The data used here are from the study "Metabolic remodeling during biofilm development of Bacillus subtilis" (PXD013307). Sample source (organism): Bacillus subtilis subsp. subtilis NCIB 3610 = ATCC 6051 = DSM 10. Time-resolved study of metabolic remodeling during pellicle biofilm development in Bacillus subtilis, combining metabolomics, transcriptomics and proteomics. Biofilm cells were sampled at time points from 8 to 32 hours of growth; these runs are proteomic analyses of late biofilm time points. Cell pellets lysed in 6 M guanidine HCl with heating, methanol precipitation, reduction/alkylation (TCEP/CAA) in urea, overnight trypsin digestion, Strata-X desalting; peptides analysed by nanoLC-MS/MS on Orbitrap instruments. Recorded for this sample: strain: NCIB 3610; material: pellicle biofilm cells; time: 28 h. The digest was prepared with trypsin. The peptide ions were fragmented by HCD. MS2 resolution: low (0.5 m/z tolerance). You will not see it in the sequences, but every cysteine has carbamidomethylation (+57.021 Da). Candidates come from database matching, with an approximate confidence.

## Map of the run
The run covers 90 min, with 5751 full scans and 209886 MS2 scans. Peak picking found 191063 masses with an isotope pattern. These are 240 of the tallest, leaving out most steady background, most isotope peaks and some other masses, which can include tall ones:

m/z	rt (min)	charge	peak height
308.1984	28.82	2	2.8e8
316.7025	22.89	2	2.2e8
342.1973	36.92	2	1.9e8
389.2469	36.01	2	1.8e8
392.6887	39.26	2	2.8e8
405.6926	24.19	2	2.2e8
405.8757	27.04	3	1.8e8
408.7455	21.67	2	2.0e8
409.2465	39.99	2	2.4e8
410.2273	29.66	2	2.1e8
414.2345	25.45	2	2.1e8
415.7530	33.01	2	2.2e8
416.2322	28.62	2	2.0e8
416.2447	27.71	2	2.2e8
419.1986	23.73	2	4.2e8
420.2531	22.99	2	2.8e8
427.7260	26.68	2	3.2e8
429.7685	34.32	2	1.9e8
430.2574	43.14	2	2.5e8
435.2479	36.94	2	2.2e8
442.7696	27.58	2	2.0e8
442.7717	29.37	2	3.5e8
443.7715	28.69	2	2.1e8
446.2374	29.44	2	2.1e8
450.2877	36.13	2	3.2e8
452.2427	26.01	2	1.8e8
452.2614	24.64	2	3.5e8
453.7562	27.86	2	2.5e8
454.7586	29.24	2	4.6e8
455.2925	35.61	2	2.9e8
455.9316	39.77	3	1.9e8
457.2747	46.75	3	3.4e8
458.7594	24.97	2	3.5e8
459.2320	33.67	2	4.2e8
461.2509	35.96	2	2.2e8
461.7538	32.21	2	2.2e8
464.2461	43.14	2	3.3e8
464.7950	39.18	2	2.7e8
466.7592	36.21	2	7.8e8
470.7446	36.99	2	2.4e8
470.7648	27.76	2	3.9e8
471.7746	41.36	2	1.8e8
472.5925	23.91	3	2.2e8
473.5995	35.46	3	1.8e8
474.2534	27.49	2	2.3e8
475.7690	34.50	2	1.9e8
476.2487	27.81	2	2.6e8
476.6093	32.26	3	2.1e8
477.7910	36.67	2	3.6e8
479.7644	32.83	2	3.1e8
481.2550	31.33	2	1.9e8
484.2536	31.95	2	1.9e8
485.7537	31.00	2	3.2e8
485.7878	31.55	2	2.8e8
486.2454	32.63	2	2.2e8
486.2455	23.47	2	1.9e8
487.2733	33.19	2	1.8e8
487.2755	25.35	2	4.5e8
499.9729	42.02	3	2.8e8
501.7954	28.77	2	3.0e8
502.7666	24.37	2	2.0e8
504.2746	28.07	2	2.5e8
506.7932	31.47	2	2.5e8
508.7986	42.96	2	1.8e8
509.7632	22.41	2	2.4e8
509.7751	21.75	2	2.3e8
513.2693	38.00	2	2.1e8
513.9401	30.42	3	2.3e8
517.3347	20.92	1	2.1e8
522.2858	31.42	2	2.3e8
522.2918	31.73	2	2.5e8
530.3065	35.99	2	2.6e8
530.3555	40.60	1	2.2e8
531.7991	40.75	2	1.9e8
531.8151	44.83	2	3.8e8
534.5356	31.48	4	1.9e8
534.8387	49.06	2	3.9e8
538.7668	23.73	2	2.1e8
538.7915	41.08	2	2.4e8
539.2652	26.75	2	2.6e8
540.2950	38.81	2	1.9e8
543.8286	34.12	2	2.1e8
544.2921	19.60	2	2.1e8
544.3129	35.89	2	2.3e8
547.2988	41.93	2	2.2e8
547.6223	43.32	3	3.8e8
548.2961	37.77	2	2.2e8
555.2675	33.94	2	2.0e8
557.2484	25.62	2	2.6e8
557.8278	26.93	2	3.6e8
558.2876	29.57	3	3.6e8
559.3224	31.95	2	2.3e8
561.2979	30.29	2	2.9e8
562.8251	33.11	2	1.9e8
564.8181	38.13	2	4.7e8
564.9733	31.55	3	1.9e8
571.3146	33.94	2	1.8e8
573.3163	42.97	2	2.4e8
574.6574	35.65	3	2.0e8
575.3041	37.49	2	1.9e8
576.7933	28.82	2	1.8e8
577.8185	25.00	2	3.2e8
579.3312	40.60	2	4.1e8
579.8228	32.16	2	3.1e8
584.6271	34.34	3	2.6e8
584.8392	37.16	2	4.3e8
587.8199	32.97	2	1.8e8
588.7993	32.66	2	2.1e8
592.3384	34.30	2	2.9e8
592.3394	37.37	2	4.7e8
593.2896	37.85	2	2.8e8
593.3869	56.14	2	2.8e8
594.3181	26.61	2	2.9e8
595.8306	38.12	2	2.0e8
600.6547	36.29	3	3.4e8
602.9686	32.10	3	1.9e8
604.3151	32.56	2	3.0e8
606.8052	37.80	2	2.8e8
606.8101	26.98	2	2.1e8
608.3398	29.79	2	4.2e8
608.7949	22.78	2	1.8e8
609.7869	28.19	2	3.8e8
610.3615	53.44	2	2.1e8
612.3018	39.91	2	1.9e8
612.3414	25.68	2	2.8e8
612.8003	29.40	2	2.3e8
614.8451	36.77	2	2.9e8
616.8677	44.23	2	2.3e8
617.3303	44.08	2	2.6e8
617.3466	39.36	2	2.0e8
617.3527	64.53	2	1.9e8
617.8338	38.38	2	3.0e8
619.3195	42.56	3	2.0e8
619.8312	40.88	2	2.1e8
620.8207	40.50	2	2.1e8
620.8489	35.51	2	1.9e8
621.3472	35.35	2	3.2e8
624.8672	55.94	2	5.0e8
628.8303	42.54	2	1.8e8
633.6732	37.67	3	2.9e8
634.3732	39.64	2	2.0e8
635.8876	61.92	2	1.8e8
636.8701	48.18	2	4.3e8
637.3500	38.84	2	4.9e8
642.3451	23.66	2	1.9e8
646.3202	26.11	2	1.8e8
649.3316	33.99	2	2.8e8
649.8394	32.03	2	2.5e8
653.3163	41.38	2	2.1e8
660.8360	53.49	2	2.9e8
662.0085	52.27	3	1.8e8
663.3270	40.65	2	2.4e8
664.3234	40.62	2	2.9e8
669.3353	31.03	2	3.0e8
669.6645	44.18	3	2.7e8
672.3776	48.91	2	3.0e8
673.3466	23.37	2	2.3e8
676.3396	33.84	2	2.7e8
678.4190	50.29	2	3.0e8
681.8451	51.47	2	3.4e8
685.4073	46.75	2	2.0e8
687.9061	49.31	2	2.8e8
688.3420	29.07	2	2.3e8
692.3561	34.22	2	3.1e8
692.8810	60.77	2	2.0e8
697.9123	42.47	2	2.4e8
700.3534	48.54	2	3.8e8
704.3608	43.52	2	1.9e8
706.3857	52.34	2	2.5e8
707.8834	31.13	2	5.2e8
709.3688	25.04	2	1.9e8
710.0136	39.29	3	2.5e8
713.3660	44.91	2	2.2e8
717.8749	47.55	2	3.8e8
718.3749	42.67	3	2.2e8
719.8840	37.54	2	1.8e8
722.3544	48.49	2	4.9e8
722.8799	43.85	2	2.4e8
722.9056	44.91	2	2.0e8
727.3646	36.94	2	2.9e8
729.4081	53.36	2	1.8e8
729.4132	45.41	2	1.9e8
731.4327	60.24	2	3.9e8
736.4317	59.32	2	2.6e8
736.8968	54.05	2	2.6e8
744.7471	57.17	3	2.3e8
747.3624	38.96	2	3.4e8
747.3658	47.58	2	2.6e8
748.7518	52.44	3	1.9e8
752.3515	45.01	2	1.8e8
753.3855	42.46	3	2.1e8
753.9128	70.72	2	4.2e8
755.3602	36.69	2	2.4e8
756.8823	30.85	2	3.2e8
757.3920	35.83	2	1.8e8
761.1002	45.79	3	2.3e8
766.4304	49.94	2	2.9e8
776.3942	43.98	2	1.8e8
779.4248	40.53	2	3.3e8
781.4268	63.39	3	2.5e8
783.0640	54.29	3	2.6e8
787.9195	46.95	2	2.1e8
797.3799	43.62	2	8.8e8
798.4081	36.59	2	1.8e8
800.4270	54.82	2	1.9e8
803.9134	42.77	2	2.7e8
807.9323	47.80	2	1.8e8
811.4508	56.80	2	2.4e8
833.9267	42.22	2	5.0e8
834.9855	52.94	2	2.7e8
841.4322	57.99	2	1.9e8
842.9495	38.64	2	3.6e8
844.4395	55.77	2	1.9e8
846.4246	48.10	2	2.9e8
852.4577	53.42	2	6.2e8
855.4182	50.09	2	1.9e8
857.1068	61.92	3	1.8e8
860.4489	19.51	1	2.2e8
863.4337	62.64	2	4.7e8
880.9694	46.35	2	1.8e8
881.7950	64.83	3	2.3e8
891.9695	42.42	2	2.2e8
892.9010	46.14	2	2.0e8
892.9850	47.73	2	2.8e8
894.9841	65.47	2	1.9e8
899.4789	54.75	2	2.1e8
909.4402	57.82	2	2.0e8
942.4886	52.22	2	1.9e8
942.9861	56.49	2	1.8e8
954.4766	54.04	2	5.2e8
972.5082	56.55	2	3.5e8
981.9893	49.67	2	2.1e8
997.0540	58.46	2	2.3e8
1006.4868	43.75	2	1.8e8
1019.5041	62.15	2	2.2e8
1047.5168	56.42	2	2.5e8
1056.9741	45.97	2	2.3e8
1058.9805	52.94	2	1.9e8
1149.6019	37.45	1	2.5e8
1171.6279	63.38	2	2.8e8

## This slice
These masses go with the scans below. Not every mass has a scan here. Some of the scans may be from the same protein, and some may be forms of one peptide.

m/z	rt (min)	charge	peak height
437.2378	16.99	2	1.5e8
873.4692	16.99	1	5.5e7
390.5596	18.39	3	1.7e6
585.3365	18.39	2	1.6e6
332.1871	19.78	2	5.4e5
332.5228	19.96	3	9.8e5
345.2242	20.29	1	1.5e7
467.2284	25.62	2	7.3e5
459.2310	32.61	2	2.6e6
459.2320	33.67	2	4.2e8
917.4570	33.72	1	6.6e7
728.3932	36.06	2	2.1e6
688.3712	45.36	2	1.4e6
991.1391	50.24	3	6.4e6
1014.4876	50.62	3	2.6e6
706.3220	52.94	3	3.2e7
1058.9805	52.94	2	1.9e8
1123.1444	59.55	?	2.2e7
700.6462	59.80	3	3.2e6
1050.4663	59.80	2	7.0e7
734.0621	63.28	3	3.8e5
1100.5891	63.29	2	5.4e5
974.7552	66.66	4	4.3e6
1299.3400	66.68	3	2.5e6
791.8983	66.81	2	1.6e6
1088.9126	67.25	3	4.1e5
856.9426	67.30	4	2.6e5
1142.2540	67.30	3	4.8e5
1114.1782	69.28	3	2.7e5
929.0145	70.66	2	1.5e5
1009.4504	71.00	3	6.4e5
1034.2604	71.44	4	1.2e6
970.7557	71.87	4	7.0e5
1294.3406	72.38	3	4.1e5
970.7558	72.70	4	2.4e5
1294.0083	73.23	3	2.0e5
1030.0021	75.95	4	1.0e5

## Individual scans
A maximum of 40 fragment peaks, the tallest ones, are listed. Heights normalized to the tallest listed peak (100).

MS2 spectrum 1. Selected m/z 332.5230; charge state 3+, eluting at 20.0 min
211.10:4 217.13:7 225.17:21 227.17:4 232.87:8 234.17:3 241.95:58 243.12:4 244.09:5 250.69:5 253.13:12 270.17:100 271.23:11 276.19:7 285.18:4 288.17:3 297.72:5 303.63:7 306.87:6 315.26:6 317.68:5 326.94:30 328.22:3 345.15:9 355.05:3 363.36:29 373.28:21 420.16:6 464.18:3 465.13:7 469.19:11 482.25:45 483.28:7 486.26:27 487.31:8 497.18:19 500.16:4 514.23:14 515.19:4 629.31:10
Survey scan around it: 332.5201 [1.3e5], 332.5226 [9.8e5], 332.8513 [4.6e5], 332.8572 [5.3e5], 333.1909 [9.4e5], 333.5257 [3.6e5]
Peak identities:
276.19	y2
345.15	y3
482.25	y4
241.95	y4²⁺
629.31	y5
315.26	y5²⁺
270.17	b2
514.23	b4
253.13	b2-NH3
483.28	y4 M+1
515.19	b4 M+1
Rank 1: RLPFHS(-18.01)TR
Certainty: likely, 75%
Close rivals: RLPFHST(-18.01)R, long shot, 15%
Source protein: Zinc chaperone YciC (yciC, P94400)

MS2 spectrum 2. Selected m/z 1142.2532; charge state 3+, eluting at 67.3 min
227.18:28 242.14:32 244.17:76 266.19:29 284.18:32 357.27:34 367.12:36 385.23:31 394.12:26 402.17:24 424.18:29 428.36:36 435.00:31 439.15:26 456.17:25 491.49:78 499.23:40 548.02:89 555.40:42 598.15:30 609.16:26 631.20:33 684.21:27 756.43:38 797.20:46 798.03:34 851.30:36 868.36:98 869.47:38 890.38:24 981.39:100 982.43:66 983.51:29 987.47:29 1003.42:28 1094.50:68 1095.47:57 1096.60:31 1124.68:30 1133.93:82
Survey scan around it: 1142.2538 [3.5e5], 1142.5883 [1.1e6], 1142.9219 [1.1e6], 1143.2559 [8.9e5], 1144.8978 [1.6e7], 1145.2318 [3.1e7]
Peak identities:
244.17	y2
357.27	y3
428.36	y4
499.23	y5
598.15	y6
456.17	b4
684.21	b6
797.20	b7
868.36	b8
435.00	b8²⁺
981.39	b9
491.49	b9²⁺
1094.50	b10
548.02	b10²⁺
756.43	b14²⁺
227.18	y2-NH3
439.15	b4-NH3
869.47	b8 M+1
982.43	b9 M+1
1095.47	b10 M+1
Rank 1: CASHNNLALLMSQAGPSVTIEPVSYWVAALPK
Certainty: very likely, 90%
Close rivals: none
Source protein: Zinc chaperone YciC (yciC, P94400)

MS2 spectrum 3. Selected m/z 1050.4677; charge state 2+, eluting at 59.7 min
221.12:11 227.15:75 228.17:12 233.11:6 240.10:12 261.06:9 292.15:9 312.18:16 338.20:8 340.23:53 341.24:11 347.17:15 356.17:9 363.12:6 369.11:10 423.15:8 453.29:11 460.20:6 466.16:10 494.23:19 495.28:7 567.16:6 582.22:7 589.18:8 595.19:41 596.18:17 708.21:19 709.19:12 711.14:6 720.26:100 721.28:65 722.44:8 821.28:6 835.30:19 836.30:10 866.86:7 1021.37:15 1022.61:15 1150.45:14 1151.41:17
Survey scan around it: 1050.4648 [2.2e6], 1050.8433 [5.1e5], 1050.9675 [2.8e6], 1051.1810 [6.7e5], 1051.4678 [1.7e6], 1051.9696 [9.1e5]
Peak identities:
347.17	y3
494.23	y4
720.26	y6
835.30	y7
1021.37	y8
1150.45	y9
866.86	y14²⁺
240.10	b2
369.11	b3
466.16	b4
595.19	b5
708.21	b6
821.28	b7
567.16	a5
495.28	y4 M+1
596.18	b5 M+1
836.30	y7 M+1
Rank 1: (-17.03)-QQEPEILEEWDPEFGDR
Certainty: near certain, 99%
Close rivals: none
Source protein: Zinc chaperone YciC (yciC, P94400)

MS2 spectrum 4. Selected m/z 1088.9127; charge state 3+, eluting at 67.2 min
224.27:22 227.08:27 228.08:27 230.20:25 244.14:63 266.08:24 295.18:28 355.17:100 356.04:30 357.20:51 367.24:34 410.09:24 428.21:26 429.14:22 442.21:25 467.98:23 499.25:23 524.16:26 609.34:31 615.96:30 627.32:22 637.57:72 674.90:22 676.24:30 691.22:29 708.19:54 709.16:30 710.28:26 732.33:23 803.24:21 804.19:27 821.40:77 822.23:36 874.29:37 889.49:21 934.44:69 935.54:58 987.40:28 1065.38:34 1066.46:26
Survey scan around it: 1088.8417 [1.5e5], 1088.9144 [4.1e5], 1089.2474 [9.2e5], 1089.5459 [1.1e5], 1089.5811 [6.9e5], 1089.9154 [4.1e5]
Compared with scan 2, the neutral mass is about 160.02 Da lighter. The peaks in common include scan 2's y2, y3, y4 and y5. Moved by the same mass, divided by the ion's charge: scan 2's b6 to 524.16 (b5 here), b8 to 708.19 (b7 here), b8²⁺ to 355.17 (b7²⁺ here), b9 to 821.40 (b8 here), b10 to 934.44 (b9 here).
Peak identities:
244.14	y2
357.20	y3
428.21	y4
499.25	y5
615.96	y11²⁺
410.09	b4
524.16	b5
708.19	b7
355.17	b7²⁺
821.40	b8
934.44	b9
467.98	b9²⁺
676.24	b13²⁺
227.08	y2-NH3
691.22	b7-NH3
1065.38	y30³⁺ or b10
709.16	b7 M+1
822.23	b8 M+1
Rank 1: ASHNNLALLMSQAGPSVTIEPVSYWVAALPK
Certainty: very likely, 90%
Close rivals: none
Source protein: Zinc chaperone YciC (yciC, P94400)

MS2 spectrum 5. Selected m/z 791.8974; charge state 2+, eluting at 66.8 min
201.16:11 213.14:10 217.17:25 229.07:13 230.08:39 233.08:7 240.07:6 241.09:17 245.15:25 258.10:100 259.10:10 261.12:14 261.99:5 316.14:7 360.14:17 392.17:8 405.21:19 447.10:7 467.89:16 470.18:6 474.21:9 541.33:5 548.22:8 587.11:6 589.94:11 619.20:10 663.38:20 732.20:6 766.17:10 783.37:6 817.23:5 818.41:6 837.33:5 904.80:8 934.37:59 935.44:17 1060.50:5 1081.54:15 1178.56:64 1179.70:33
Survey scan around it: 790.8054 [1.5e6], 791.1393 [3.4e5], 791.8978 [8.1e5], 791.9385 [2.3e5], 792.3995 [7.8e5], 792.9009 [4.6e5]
Peak identities:
261.12	y2
447.10	y3
548.22	y4
619.20	y5
837.33	y7
934.37	y8
467.89	y8²⁺
1081.54	y9
541.33	y9²⁺
1178.56	y10
589.94	y10²⁺
663.38	y11²⁺
258.10	b2
405.21	b3
817.23	b7
240.07	b2-H2O
241.09	b2-NH3
230.08	a2
474.21	a4
935.44	y8 M+1
1179.70	y10 M+1
Rank 1: WAFPFPAFATWNK
Certainty: near certain, 99%
Close rivals: none
Source protein: Uncharacterized protein YobT (yobT, O34910)

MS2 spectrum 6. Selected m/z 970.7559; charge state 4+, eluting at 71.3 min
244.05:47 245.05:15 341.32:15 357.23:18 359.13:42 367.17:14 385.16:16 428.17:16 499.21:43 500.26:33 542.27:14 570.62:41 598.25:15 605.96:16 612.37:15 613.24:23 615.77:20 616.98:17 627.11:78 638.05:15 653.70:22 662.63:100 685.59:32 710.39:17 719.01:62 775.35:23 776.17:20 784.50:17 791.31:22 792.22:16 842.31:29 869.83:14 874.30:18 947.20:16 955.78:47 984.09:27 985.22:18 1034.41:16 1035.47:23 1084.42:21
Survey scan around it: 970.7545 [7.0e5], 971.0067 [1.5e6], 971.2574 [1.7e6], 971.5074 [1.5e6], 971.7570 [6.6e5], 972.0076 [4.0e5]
Compared with scan 2, the neutral mass is about 455.26 Da heavier. The peaks in common include that scan's y2, y3, y4, y5 and y6. Shifted by that mass, divided by the ion's charge: that scan's b8²⁺ to 662.63 (b12²⁺ here), b9²⁺ to 719.01 (b13²⁺ here), b10²⁺ to 775.35 (b14²⁺ here).
Peak identities:
244.05	y2
357.23	y3
428.17	y4
499.21	y5
598.25	y6
784.50	y7
947.20	y8
1034.41	y9
615.77	y11²⁺
570.62	b10²⁺
627.11	b11²⁺
662.63	b12²⁺
719.01	b13²⁺
775.35	b14²⁺
984.09	b18²⁺ or y19-H2O²⁺
Rank 1: GIVWCASHNNLALLMSQAGPSVTIEPVSYWVAALPK
Certainty: very likely, 90%
Close rivals: none
Source protein: Zinc chaperone YciC (yciC, P94400)

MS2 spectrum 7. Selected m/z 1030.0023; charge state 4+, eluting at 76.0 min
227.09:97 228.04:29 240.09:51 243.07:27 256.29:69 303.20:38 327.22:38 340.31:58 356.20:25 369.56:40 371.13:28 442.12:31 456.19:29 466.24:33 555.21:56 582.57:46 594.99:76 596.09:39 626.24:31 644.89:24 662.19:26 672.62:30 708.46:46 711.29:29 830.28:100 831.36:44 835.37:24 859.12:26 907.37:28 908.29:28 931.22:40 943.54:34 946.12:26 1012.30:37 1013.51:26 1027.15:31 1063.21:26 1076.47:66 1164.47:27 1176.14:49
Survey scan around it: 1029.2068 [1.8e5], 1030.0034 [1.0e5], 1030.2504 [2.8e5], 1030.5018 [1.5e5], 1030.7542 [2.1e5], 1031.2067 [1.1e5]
Relative to scan 3, this peptide measures about 2017.06 Da heavier. Recurring here: that scan's b2, b4 and b6.
Peak identities:
835.37	y7
1164.47	y10
240.09	b2
466.24	b4
708.46	b6
907.37	y24-H2O³⁺
Rank 1: (-17.03)-QQEPEILEEWDPEFGDRLTQLVFIGTDLDEETITK
Certainty: very likely, 90%
Close rivals: none
Source protein: Zinc chaperone YciC (yciC, P94400)

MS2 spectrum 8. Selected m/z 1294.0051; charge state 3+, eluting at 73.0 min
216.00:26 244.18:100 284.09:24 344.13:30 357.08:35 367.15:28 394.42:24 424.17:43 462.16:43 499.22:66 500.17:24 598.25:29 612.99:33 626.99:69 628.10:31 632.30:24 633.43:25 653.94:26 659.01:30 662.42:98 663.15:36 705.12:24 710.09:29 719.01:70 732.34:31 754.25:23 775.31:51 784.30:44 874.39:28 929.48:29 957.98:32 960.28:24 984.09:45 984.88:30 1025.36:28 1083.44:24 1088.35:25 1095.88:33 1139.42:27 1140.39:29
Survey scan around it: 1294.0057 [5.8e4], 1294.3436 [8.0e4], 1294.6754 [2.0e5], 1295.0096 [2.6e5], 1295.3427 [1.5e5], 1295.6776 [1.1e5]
Same neutral mass as scan 6, at another charge, but 2 min later. The peaks in common include that scan's b12²⁺, b13²⁺, b14²⁺, y2, y3, y5, y6 and y7.
Peak identities:
244.18	y2
357.08	y3
499.22	y5
598.25	y6
784.30	y7
957.98	y18²⁺
344.13	b6²⁺
1025.36	b9
1139.42	b10
626.99	b11²⁺
662.42	b12²⁺
719.01	b13²⁺
775.31	b14²⁺
984.09	b18²⁺
929.48	y8-H2O or y17²⁺
500.17	y5 M+1
Rank 1: GIVWCASHNNLALLMSQAGPSVTIEPVSYWVAALPK
Certainty: very likely, 90%
Close rivals: none
Source protein: Zinc chaperone YciC (yciC, P94400)

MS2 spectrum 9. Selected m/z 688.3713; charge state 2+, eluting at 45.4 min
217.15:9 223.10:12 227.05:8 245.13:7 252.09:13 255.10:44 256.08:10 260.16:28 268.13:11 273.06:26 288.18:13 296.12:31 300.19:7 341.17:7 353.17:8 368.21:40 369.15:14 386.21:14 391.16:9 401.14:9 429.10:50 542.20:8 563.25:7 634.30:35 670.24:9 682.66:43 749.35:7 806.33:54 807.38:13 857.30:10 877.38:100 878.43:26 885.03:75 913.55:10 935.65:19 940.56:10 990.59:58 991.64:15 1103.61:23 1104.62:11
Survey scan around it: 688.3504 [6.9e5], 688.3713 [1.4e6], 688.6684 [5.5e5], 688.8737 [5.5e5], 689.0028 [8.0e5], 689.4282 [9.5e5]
Peak identities:
288.18	y2
563.25	y4
634.30	y5
749.35	y6
806.33	y7
877.38	y8
990.59	y9
1103.61	y10
273.06	b3
386.21	b4
255.10	b3-H2O
368.21	b4-H2O
245.13	a3
807.38	y7 M+1
878.43	y8 M+1
991.64	y9 M+1
1104.62	y10 M+1
Rank 1: NGTLIAGDAFQLR
Certainty: near certain, 99%
Close rivals: none
Source protein: Uncharacterized protein YobT (yobT, O34910)

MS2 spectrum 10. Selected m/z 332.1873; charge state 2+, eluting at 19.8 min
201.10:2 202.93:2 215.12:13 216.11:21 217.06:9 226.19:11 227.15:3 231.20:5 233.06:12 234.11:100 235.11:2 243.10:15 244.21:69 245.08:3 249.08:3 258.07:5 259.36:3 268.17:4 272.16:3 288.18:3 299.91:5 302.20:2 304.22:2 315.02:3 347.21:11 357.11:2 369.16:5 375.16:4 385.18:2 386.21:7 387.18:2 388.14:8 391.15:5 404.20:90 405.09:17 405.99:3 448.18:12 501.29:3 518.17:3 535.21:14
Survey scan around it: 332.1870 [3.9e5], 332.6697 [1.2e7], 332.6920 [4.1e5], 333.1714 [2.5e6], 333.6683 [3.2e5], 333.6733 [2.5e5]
Peak identities: no assignments
Rank 1: not identified

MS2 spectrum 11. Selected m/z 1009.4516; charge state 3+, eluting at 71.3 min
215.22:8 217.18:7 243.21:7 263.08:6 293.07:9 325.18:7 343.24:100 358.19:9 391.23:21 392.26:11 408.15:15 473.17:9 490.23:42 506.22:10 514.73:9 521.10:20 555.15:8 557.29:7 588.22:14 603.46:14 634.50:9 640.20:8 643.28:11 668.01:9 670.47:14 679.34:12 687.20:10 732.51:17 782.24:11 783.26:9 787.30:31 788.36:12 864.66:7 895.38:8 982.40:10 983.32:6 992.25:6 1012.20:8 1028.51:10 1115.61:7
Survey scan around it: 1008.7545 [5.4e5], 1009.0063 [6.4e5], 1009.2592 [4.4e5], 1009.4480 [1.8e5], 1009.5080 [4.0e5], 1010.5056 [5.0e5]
Peak identities:
391.23	y3
506.22	y4
782.24	y6
895.38	y7
982.40	y8
243.21	b2
358.19	b3
215.22	a2
983.32	y8 M+1
Rank 1: ELDQCLLTEYEFDSDWSLFEDPFK
Certainty: very likely, 90%
Close rivals: none
Source protein: Zinc chaperone YciC (yciC, P94400)

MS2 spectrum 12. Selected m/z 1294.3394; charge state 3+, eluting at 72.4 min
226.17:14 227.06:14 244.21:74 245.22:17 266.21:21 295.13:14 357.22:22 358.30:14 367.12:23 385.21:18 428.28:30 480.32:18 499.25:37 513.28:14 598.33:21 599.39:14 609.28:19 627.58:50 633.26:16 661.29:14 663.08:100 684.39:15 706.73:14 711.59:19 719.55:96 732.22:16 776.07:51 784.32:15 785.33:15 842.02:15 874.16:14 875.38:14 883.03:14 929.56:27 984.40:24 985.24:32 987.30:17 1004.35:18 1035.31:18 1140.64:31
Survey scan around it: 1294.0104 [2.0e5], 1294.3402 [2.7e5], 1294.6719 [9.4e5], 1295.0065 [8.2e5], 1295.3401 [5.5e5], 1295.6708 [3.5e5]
Peak identities:
244.21	y2
357.22	y3
428.28	y4
499.25	y5
598.33	y6
784.32	y7
513.28	b9²⁺
1140.64	b10
627.58	b11²⁺
663.08	b12²⁺
719.55	b13²⁺
776.07	b14²⁺
226.17	y2-H2O
227.06	y2-NH3
Rank 1: GIVWCASHNN(+0.98)LALLMSQAGPSVTIEPVSYWVAALPK
Certainty: toss-up, 45%
Close rivals: GIVWCASHN(+0.98)NLALLMSQAGPSVTIEPVSYWVAALPK, long shot, 30%; GIVWCASHNNLALLMSQAGPSVTIEPVSYWVAALPK picked at isotope +1, long shot, 5%
Source protein: Zinc chaperone YciC (yciC, P94400)

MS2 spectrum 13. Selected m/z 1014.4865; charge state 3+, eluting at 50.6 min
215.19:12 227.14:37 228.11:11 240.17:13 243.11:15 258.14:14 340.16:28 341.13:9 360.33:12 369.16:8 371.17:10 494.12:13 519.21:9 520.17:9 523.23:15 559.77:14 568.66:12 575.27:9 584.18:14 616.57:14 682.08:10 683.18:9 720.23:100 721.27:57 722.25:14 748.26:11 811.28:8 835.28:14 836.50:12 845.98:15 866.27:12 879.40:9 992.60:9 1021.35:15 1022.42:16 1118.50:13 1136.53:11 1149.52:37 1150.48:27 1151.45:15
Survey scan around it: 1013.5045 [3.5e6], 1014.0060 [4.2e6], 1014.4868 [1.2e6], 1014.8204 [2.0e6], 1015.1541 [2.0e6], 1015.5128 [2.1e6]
Peak identities:
494.12	y4
720.23	y6
835.28	y7
1021.35	y8
866.27	y14²⁺
243.11	b2
371.17	b3
1149.52	y18-NH3²⁺ or y18-H2O²⁺
721.27	y6 M+1
Rank 1: LEQEQVK(+70.04)QQEPEILEEWDPEFGDR
Certainty: long shot, 35%
Close rivals: none
Source protein: Zinc chaperone YciC (yciC, P94400), if the peptide is right

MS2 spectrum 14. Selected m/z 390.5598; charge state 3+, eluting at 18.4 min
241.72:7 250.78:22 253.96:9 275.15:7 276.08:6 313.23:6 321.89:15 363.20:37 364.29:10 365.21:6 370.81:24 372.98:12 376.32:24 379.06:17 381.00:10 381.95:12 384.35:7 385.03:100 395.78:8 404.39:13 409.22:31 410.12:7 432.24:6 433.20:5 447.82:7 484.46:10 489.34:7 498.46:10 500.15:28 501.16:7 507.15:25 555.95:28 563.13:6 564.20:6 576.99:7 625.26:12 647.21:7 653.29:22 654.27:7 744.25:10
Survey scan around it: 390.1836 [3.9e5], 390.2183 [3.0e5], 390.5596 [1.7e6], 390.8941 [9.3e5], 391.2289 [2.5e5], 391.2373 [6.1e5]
Peak identities:
363.20	y3
500.15	y4
250.78	y4²⁺
647.21	y5
744.25	y6
372.98	y6²⁺
507.15	y8²⁺
313.23	b2
404.39	b6²⁺
447.82	b7²⁺
409.22	b3-NH3
498.46	b8²⁺ or y8-H2O²⁺
364.29	y3 M+1
410.12	b3-NH3 M+1
501.16	y4 M+1
Rank 1: RRLPFHSTR
Certainty: near certain, 99%
Close rivals: none
Source protein: Zinc chaperone YciC (yciC, P94400)

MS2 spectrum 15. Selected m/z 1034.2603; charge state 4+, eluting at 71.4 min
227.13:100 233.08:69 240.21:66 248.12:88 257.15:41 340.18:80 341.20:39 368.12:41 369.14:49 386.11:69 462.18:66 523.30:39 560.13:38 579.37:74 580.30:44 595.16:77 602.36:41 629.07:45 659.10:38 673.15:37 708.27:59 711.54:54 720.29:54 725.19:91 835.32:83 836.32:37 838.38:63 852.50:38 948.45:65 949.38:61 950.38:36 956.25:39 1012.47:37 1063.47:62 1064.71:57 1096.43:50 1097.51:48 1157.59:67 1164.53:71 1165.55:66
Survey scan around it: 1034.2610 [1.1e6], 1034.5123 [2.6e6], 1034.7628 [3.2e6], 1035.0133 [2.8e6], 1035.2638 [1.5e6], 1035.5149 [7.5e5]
Relative to scan 7, this peptide measures about 17.03 Da heavier. The peaks in common include scan 7's y7 and y10. Moved by the same mass: scan 7's b2 to 257.15.
Peak identities:
248.12	y2
462.18	y4
720.29	y6
835.32	y7
948.45	y8
1063.47	y9
1164.53	y10
257.15	b2
386.11	b3
838.38	b7
1096.43	b9
368.12	b3-H2O
836.32	y7 M+1
1165.55	y10 M+1
Rank 1: QQEPEILEEWDPEFGDRLTQLVFIGTDLDEETITK
Certainty: very likely, 90%
Close rivals: none
Source protein: Zinc chaperone YciC (yciC, P94400)

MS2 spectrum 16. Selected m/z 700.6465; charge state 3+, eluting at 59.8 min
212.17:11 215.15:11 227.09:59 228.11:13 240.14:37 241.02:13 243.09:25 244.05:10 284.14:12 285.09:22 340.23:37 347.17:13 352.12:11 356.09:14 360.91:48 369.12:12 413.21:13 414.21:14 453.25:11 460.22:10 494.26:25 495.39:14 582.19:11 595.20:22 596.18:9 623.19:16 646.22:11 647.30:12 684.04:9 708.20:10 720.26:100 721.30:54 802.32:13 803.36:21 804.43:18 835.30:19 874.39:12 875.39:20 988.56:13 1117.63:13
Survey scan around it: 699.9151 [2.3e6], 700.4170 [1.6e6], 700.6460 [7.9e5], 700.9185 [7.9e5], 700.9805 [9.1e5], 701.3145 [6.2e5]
The same neutral mass as scan 3, at another charge and at about the same time. Shared peaks include scan 3's b2, b3, b5, b6, y3, y4, y6 and y7.
Peak identities:
347.17	y3
494.26	y4
623.19	y5
720.26	y6
360.91	y6²⁺
835.30	y7
240.14	b2
369.12	b3
595.20	b5
708.20	b6
352.12	b3-NH3
803.36	b7-H2O
212.17	a2
596.18	b5 M+1
721.30	y6 M+1
Rank 1: (-17.03)-QQEPEILEEWDPEFGDR
Certainty: near certain, 99%
Close rivals: none
Source protein: Zinc chaperone YciC (yciC, P94400)

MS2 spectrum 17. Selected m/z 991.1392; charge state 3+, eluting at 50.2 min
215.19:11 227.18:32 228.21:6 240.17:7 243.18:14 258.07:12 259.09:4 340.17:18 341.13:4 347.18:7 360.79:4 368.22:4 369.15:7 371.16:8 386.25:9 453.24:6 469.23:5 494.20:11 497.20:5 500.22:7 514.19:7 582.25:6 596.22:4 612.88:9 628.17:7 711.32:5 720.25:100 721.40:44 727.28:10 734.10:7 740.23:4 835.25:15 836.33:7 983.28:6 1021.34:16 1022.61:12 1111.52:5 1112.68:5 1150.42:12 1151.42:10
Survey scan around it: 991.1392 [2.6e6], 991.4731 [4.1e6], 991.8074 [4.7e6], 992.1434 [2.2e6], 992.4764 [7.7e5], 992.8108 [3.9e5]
Against scan 3, this peptide measures about 871.47 Da heavier. The peaks in common include scan 3's y3, y4, y6, y7, y8 and y9. Moved by the same mass: scan 3's b2 to 1111.52 (b9 here).
Peak identities:
347.18	y3
494.20	y4
720.25	y6
360.79	y6²⁺
835.25	y7
1021.34	y8
1150.42	y9
243.18	b2
371.16	b3
500.22	b4
628.17	b5
727.28	b6
1111.52	b9
734.10	b12²⁺
215.19	a2
721.40	y6 M+1
836.33	y7 M+1
1112.68	b9 M+1
1151.42	y9 M+1
Rank 1: LEQEQVKQQEPEILEEWDPEFGDR
Certainty: near certain, 99%
Close rivals: none
Source protein: Zinc chaperone YciC (yciC, P94400)

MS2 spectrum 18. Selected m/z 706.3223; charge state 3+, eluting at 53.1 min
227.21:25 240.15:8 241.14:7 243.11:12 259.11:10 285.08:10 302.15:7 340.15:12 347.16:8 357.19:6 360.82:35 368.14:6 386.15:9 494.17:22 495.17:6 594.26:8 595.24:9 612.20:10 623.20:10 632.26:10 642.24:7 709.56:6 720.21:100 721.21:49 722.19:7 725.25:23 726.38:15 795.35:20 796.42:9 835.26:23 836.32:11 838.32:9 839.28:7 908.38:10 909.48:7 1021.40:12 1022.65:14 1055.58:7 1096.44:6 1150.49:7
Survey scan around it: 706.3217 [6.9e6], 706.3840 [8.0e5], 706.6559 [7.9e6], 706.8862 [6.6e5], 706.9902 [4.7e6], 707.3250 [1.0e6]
Against scan 3, this peptide measures about 17.02 Da heavier. The peaks in common include that scan's y3, y4, y6, y7, y8 and y9. Moved by the same mass: that scan's b3 to 386.15, b5 to 612.20, b6 to 725.25, b7 to 838.32.
Peak identities:
347.16	y3
494.17	y4
623.20	y5
720.21	y6
360.82	y6²⁺
835.26	y7
1021.40	y8
1150.49	y9
386.15	b3
612.20	b5
725.25	b6
838.32	b7
1096.44	b9
642.24	b10²⁺
240.15	b2-NH3
368.14	b3-H2O
594.26	b5-H2O
595.24	b5-NH3
495.17	y4 M+1
721.21	y6 M+1
836.32	y7 M+1
839.28	b7 M+1
Rank 1: QQEPEILEEWDPEFGDR
Certainty: near certain, 99%
Close rivals: none
Source protein: Zinc chaperone YciC (yciC, P94400)

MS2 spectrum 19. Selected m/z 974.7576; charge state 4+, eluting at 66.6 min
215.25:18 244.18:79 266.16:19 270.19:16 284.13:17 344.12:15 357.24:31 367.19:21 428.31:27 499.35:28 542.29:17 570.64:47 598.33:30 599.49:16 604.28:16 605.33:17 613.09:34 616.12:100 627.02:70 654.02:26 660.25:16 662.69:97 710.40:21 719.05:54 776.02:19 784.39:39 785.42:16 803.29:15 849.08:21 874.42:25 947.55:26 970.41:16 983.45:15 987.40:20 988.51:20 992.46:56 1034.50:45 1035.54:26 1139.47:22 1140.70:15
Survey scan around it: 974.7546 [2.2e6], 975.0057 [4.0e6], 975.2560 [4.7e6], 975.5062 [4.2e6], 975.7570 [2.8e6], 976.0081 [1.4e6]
Against scan 6, the neutral mass is about 16.01 Da heavier. Recurring here: scan 6's y2, y3, y4, y5, y6, y7, y8 and y9.
Peak identities:
244.18	y2
357.24	y3
428.31	y4
499.35	y5
598.33	y6
784.39	y7
947.55	y8
1034.50	y9
270.19	b3
344.12	b6²⁺
1139.47	b10
570.64	b10²⁺
627.02	b11²⁺
662.69	b12²⁺
719.05	b13²⁺
849.08	b15²⁺
992.46	b18²⁺
616.12	y11²⁺ or b5
983.45	b18-NH3²⁺ or b18-H2O²⁺
970.41	p-H2O⁴⁺
785.42	y7 M+1
1035.54	y9 M+1
Rank 1: GIVWCASHNNLALLM(+15.99)SQAGPSVTIEPVSYWVAALPK
Certainty: very likely, 90%
Close rivals: none
Source protein: Zinc chaperone YciC (yciC, P94400)

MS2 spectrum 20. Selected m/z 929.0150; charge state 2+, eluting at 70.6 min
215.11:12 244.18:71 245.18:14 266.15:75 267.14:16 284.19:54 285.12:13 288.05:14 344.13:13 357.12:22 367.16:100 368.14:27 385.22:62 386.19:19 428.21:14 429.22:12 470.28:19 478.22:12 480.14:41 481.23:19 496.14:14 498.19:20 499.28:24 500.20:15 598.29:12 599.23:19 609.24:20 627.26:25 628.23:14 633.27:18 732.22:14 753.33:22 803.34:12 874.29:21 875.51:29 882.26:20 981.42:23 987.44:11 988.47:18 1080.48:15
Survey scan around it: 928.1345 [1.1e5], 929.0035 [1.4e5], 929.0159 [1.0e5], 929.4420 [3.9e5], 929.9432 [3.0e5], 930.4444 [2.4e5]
Against scan 4, this peptide measures about 1407.70 Da lighter. The peaks in common include that scan's y2, y3, y4 and y5.
Peak identities:
244.18	y2
357.12	y3
428.21	y4
499.28	y5
598.29	y6
284.19	b3
385.22	b4
498.19	b5
627.26	b6
266.15	b3-H2O
367.16	b4-H2O
480.14	b5-H2O
609.24	b6-H2O
470.28	a5
599.23	a6
368.14	b4-H2O M+1
386.19	b4 M+1
Rank 1: PSVTIEPVSYWVAALPK
Certainty: near certain, 99%
Close rivals: none
Source protein: Zinc chaperone YciC (yciC, P94400)

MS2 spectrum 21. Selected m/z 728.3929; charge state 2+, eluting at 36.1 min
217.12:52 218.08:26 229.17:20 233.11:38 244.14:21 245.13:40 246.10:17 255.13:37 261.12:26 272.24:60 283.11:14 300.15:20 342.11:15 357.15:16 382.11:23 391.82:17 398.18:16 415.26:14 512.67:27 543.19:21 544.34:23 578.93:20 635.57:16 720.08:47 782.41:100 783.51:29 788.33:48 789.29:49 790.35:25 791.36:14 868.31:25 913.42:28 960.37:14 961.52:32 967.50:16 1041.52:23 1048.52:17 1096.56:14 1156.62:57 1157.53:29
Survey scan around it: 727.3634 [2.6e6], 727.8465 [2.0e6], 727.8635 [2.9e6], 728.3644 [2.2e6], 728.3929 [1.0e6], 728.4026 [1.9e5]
Peak identities:
782.41	y6
391.82	y6²⁺
913.42	y7
1041.52	y8
1156.62	y9
578.93	y9²⁺
635.57	y10²⁺
300.15	b2
415.26	b3
543.19	b4
283.11	b2-NH3
272.24	a2
783.51	y6 M+1
1157.53	y9 M+1
Rank 1: WLDQMPK(+70.04)NVVR
Certainty: likely, 80%
Close rivals: none
Source protein: Zinc chaperone YciC (yciC, P94400), if the peptide is right

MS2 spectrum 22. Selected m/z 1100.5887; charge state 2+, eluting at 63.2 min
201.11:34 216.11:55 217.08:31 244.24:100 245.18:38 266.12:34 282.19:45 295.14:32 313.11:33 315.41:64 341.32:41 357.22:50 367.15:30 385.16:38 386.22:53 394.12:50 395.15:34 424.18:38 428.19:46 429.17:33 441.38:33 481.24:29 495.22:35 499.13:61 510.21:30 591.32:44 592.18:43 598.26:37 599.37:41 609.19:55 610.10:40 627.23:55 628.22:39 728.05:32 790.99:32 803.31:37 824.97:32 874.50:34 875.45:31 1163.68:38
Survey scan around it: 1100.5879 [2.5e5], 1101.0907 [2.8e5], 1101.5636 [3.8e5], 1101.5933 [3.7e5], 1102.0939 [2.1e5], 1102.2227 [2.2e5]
Compared with scan 20, the neutral mass is about 343.15 Da heavier. Shared peaks include scan 20's y2, y3, y4, y5 and y6. Moved by the same mass: scan 20's b3 to 627.23 (b7 here).
Peak identities:
244.24	y2
357.22	y3
428.19	y4
499.13	y5
598.26	y6
216.11	b2
627.23	b7
481.24	y5-H2O
424.18	b5-NH3
510.21	b6-H2O
609.19	b7-H2O
Rank 1: SQAGPSVTIEPVSYWVAALPK
Certainty: very likely, 90%
Close rivals: none
Source protein: Zinc chaperone YciC (yciC, P94400)

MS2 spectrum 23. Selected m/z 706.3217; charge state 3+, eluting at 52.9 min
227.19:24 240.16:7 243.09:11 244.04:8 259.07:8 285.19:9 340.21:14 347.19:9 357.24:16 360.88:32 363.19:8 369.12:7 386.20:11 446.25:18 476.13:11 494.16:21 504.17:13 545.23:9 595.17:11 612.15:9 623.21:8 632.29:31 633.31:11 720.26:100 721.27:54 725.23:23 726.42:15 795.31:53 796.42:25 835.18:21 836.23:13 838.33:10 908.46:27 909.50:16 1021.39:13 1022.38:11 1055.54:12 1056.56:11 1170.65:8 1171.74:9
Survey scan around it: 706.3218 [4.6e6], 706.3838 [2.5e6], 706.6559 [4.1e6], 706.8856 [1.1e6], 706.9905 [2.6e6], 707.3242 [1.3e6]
Same precursor as scan 18 and at about the same time. Recurring here: that scan's b7, y3, y4, y5, y6, y6²⁺, y7 and y8.
Peak identities:
347.19	y3
494.16	y4
623.21	y5
720.26	y6
360.88	y6²⁺
835.18	y7
1021.39	y8
386.20	b3
612.15	b5
725.23	b6
363.19	b6²⁺
838.33	b7
476.13	y4-H2O
240.16	b2-NH3
369.12	b3-NH3
595.17	b5-NH3
721.27	y6 M+1
836.23	y7 M+1
1022.38	y8 M+1
Rank 1: QQEPEILEEWDPEFGDR
Certainty: near certain, 99%
Close rivals: none
Source protein: Zinc chaperone YciC (yciC, P94400)

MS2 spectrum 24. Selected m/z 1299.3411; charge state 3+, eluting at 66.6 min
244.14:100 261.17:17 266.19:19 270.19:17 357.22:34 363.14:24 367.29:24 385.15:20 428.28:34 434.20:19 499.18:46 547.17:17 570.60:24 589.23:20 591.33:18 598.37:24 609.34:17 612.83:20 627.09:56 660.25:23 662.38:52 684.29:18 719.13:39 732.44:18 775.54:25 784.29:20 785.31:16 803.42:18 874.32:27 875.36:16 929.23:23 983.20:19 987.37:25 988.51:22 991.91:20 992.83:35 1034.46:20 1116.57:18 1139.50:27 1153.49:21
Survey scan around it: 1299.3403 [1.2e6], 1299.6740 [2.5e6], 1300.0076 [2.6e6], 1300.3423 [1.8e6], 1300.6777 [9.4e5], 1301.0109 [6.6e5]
The same neutral mass as scan 19, in a different charge state and at about the same time. Shared peaks include scan 19's b12²⁺, b13²⁺, y2, y3, y4, y5, y6 and y9.
Peak identities:
244.14	y2
357.22	y3
428.28	y4
499.18	y5
598.37	y6
1034.46	y9
929.23	y17²⁺
992.83	y19²⁺
270.19	b3
1139.50	b10
627.09	b11²⁺
662.38	b12²⁺
719.13	b13²⁺
775.54	b14²⁺
991.91	b18²⁺
1116.57	y10-NH3
983.20	b18-H2O²⁺
1153.49	b22-NH3²⁺ or b22-H2O²⁺
Rank 1: GIVWCASHNNLALLM(+15.99)SQAGPSVTIEPVSYWVAALPK
Certainty: very likely, 90%
Close rivals: none
Source protein: Zinc chaperone YciC (yciC, P94400)

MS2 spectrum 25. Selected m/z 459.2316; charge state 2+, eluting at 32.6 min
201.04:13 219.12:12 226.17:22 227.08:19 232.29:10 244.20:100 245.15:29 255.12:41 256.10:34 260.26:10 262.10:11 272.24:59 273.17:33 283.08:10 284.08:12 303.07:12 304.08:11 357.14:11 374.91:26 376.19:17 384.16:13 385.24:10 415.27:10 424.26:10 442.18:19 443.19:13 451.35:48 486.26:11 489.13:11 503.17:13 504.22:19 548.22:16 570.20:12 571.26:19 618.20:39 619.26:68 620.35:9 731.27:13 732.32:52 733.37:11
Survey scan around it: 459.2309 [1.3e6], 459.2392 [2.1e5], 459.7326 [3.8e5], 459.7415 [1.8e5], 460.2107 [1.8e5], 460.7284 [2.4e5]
Peak identities:
244.20	y2
503.17	y4
618.20	y5
731.27	y6
226.17	y2-H2O
357.14	y3-H2O
272.24	a2
Rank 1: WLDQMPK
Certainty: near certain, 98%
Close rivals: none
Source protein: Zinc chaperone YciC (yciC, P94400)

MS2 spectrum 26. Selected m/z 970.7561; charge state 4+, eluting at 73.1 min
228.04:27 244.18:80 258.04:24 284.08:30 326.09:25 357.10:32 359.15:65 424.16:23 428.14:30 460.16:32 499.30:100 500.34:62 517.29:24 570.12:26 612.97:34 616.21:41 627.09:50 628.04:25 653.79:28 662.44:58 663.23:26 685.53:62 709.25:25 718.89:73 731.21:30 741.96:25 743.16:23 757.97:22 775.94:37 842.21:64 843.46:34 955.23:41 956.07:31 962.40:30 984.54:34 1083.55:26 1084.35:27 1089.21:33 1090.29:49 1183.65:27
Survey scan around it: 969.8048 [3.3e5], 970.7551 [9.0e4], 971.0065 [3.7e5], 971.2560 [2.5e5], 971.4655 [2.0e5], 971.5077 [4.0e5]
The same precursor as scan 6, but 2 min later. Shared peaks include scan 6's b11²⁺, b12²⁺, b13²⁺, y2, y3, y4 and y5.
Peak identities:
244.18	y2
357.10	y3
428.14	y4
499.30	y5
1089.21	y31³⁺
616.21	b5
570.12	b10²⁺
627.09	b11²⁺
662.44	b12²⁺
718.89	b13²⁺
Rank 1: GIVWCASHNNLALLMSQAGPSVTIEPVSYWVAALPK
Certainty: very likely, 90%
Close rivals: none
Source protein: Zinc chaperone YciC (yciC, P94400)

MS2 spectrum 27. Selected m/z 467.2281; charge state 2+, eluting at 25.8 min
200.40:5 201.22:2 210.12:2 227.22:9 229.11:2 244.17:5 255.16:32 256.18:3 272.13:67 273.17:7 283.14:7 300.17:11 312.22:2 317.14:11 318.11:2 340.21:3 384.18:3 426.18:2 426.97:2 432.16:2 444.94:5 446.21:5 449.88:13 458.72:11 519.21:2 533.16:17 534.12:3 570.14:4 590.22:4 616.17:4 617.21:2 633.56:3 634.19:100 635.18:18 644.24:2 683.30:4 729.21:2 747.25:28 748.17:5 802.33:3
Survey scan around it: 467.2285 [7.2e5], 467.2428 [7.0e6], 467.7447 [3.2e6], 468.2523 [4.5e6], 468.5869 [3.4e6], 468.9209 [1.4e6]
Relative to scan 25, this peptide measures about 15.99 Da heavier. Recurring here: that scan's y2. Moved by the same mass: scan 25's y4 to 519.21, y5 to 634.19, y6 to 747.25.
Peak identities:
244.17	y2
519.21	y4
634.19	y5
747.25	y6
300.17	b2
227.22	y2-NH3
616.17	y5-H2O
272.13	a2
635.18	y5 M+1
748.17	y6 M+1
Rank 1: WLDQM(+15.99)PK
Certainty: very likely, 95%
Close rivals: none
Source protein: Zinc chaperone YciC (yciC, P94400)

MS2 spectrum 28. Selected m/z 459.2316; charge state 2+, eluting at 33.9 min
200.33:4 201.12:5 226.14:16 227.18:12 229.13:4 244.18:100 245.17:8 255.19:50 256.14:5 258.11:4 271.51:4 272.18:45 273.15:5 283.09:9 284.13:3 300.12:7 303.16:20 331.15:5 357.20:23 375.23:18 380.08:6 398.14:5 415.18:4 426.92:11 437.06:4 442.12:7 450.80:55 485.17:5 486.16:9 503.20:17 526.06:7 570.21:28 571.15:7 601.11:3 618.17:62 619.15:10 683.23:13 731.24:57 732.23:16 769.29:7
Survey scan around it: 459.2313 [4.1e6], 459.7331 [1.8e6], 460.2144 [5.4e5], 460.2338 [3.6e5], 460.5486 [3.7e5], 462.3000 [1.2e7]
The same precursor as scan 25. Shared peaks include scan 25's y2, y4, y5 and y6.
Peak identities:
244.18	y2
375.23	y3
503.20	y4
618.17	y5
731.24	y6
300.12	b2
415.18	b3
226.14	y2-H2O
485.17	y4-H2O
486.16	y4-NH3
526.06	b4-NH3
272.18	a2
357.20	y3-H2O or y6-H2O²⁺
619.15	y5 M+1
732.23	y6 M+1
Rank 1: WLDQMPK
Certainty: near certain, 99%
Close rivals: none
Source protein: Zinc chaperone YciC (yciC, P94400)

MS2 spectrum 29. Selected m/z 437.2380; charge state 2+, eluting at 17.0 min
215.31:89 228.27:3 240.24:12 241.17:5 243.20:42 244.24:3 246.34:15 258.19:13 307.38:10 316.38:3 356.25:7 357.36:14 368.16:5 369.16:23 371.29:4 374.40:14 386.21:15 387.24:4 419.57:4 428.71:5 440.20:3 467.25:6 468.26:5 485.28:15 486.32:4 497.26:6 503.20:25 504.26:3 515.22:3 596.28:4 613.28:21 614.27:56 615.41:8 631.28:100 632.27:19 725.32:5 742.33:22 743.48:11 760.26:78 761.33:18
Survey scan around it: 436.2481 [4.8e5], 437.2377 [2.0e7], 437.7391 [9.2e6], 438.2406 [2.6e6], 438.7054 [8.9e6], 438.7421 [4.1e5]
Peak identities:
246.34	y2
374.40	y3
503.20	y4
631.28	y5
316.38	y5²⁺
760.26	y6
243.20	b2
371.29	b3
228.27	y2-H2O
356.25	y3-H2O
357.36	y3-NH3
485.28	y4-H2O
613.28	y5-H2O
614.27	y5-NH3
307.38	y5-H2O²⁺
742.33	y6-H2O
215.31	a2
504.26	y4 M+1
615.41	y5-NH3 M+1
632.27	y5 M+1
743.48	y6-H2O M+1
761.33	y6 M+1
Rank 1: LEQEQVK
Certainty: very likely, 95%
Close rivals: none
Source protein: Zinc chaperone YciC (yciC, P94400)

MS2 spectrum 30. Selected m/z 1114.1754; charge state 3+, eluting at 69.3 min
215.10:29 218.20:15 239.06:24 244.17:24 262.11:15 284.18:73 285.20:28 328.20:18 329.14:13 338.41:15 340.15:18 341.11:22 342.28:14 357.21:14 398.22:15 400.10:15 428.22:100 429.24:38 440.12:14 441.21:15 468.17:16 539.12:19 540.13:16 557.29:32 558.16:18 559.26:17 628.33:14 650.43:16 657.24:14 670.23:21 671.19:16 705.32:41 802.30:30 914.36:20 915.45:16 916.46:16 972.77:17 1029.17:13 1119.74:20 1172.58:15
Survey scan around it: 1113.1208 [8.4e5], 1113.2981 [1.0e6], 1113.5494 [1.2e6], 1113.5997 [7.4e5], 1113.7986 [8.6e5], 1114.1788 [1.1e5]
Peak identities:
705.32	y5
340.15	b3-H2O
468.17	b4-H2O
628.33	b5-H2O
215.10	a2
Rank 1: ELDQCLLTEYEFDSDWSLFEDPFKWK
Certainty: toss-up, 60%
Close rivals: none
Source protein: Zinc chaperone YciC (yciC, P94400), if the peptide is right

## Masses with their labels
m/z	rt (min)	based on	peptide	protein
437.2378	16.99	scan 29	LEQEQVK	yciC
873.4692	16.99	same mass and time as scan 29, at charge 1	LEQEQVK	yciC
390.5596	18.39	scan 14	RRLPFHSTR	yciC
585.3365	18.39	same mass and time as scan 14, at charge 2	RRLPFHSTR	yciC
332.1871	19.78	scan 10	unlabelled	-
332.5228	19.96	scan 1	RLPFHS(-18.01)TR (site uncertain)	yciC
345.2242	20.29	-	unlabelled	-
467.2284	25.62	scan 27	WLDQM(+15.99)PK	yciC
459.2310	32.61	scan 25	WLDQMPK	yciC
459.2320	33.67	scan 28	WLDQMPK	yciC
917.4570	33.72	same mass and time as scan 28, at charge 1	WLDQMPK	yciC
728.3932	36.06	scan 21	WLDQMPK(+70.04)NVVR (uncertain)	yciC, if the peptide is right
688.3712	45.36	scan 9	NGTLIAGDAFQLR	yobT
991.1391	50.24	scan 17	LEQEQVKQQEPEILEEWDPEFGDR	yciC
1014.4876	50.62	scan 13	LEQEQVK(+70.04)QQEPEILEEWDPEFGDR (only a guess)	yciC, if the peptide is right
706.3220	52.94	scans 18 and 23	QQEPEILEEWDPEFGDR	yciC
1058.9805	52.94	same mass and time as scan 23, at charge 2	QQEPEILEEWDPEFGDR	yciC
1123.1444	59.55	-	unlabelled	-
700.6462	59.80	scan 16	(-17.03)-QQEPEILEEWDPEFGDR	yciC
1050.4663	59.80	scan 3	(-17.03)-QQEPEILEEWDPEFGDR	yciC
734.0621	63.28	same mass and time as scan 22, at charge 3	SQAGPSVTIEPVSYWVAALPK	yciC
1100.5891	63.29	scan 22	SQAGPSVTIEPVSYWVAALPK	yciC
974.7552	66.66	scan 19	GIVWCASHNNLALLM(+15.99)SQAGPSVTIEPVSYWVAALPK	yciC
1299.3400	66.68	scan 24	GIVWCASHNNLALLM(+15.99)SQAGPSVTIEPVSYWVAALPK	yciC
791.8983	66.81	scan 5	WAFPFPAFATWNK	yobT
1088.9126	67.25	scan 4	ASHNNLALLMSQAGPSVTIEPVSYWVAALPK	yciC
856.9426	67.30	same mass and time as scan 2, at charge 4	CASHNNLALLMSQAGPSVTIEPVSYWVAALPK	yciC
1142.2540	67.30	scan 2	CASHNNLALLMSQAGPSVTIEPVSYWVAALPK	yciC
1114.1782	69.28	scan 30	ELDQCLLTEYEFDSDWSLFEDPFKWK (uncertain)	yciC, if the peptide is right
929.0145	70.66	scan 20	PSVTIEPVSYWVAALPK	yciC
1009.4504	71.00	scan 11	ELDQCLLTEYEFDSDWSLFEDPFK	yciC
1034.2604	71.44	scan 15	QQEPEILEEWDPEFGDRLTQLVFIGTDLDEETITK	yciC
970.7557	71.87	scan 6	GIVWCASHNNLALLMSQAGPSVTIEPVSYWVAALPK	yciC
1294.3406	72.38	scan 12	GIVWCASHNN(+0.98)LALLMSQAGPSVTIEPVSYWVAALPK (modification uncertain)	yciC
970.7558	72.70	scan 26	GIVWCASHNNLALLMSQAGPSVTIEPVSYWVAALPK	yciC
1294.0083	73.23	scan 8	GIVWCASHNNLALLMSQAGPSVTIEPVSYWVAALPK	yciC
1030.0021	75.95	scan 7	(-17.03)-QQEPEILEEWDPEFGDRLTQLVFIGTDLDEETITK	yciC

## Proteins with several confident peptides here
- Scans 1, 2, 3, 4, 6, 7, 8, 11, 12, 14, 15, 16, 17, 18, 19, 20, 22, 23, 24, 25, 26, 27, 28 and 29: 13 peptides of Zinc chaperone YciC (yciC, P94400). These scans cover residues 266-274, 278-284 and 291-392 of its 397 residues. Scans 13, 21 and 30 may belong here too.
- Scans 5 and 9: 2 peptides of Uncharacterized protein YobT (yobT, O34910). These scans cover residues 155-167 and 178-190 of its 233 residues.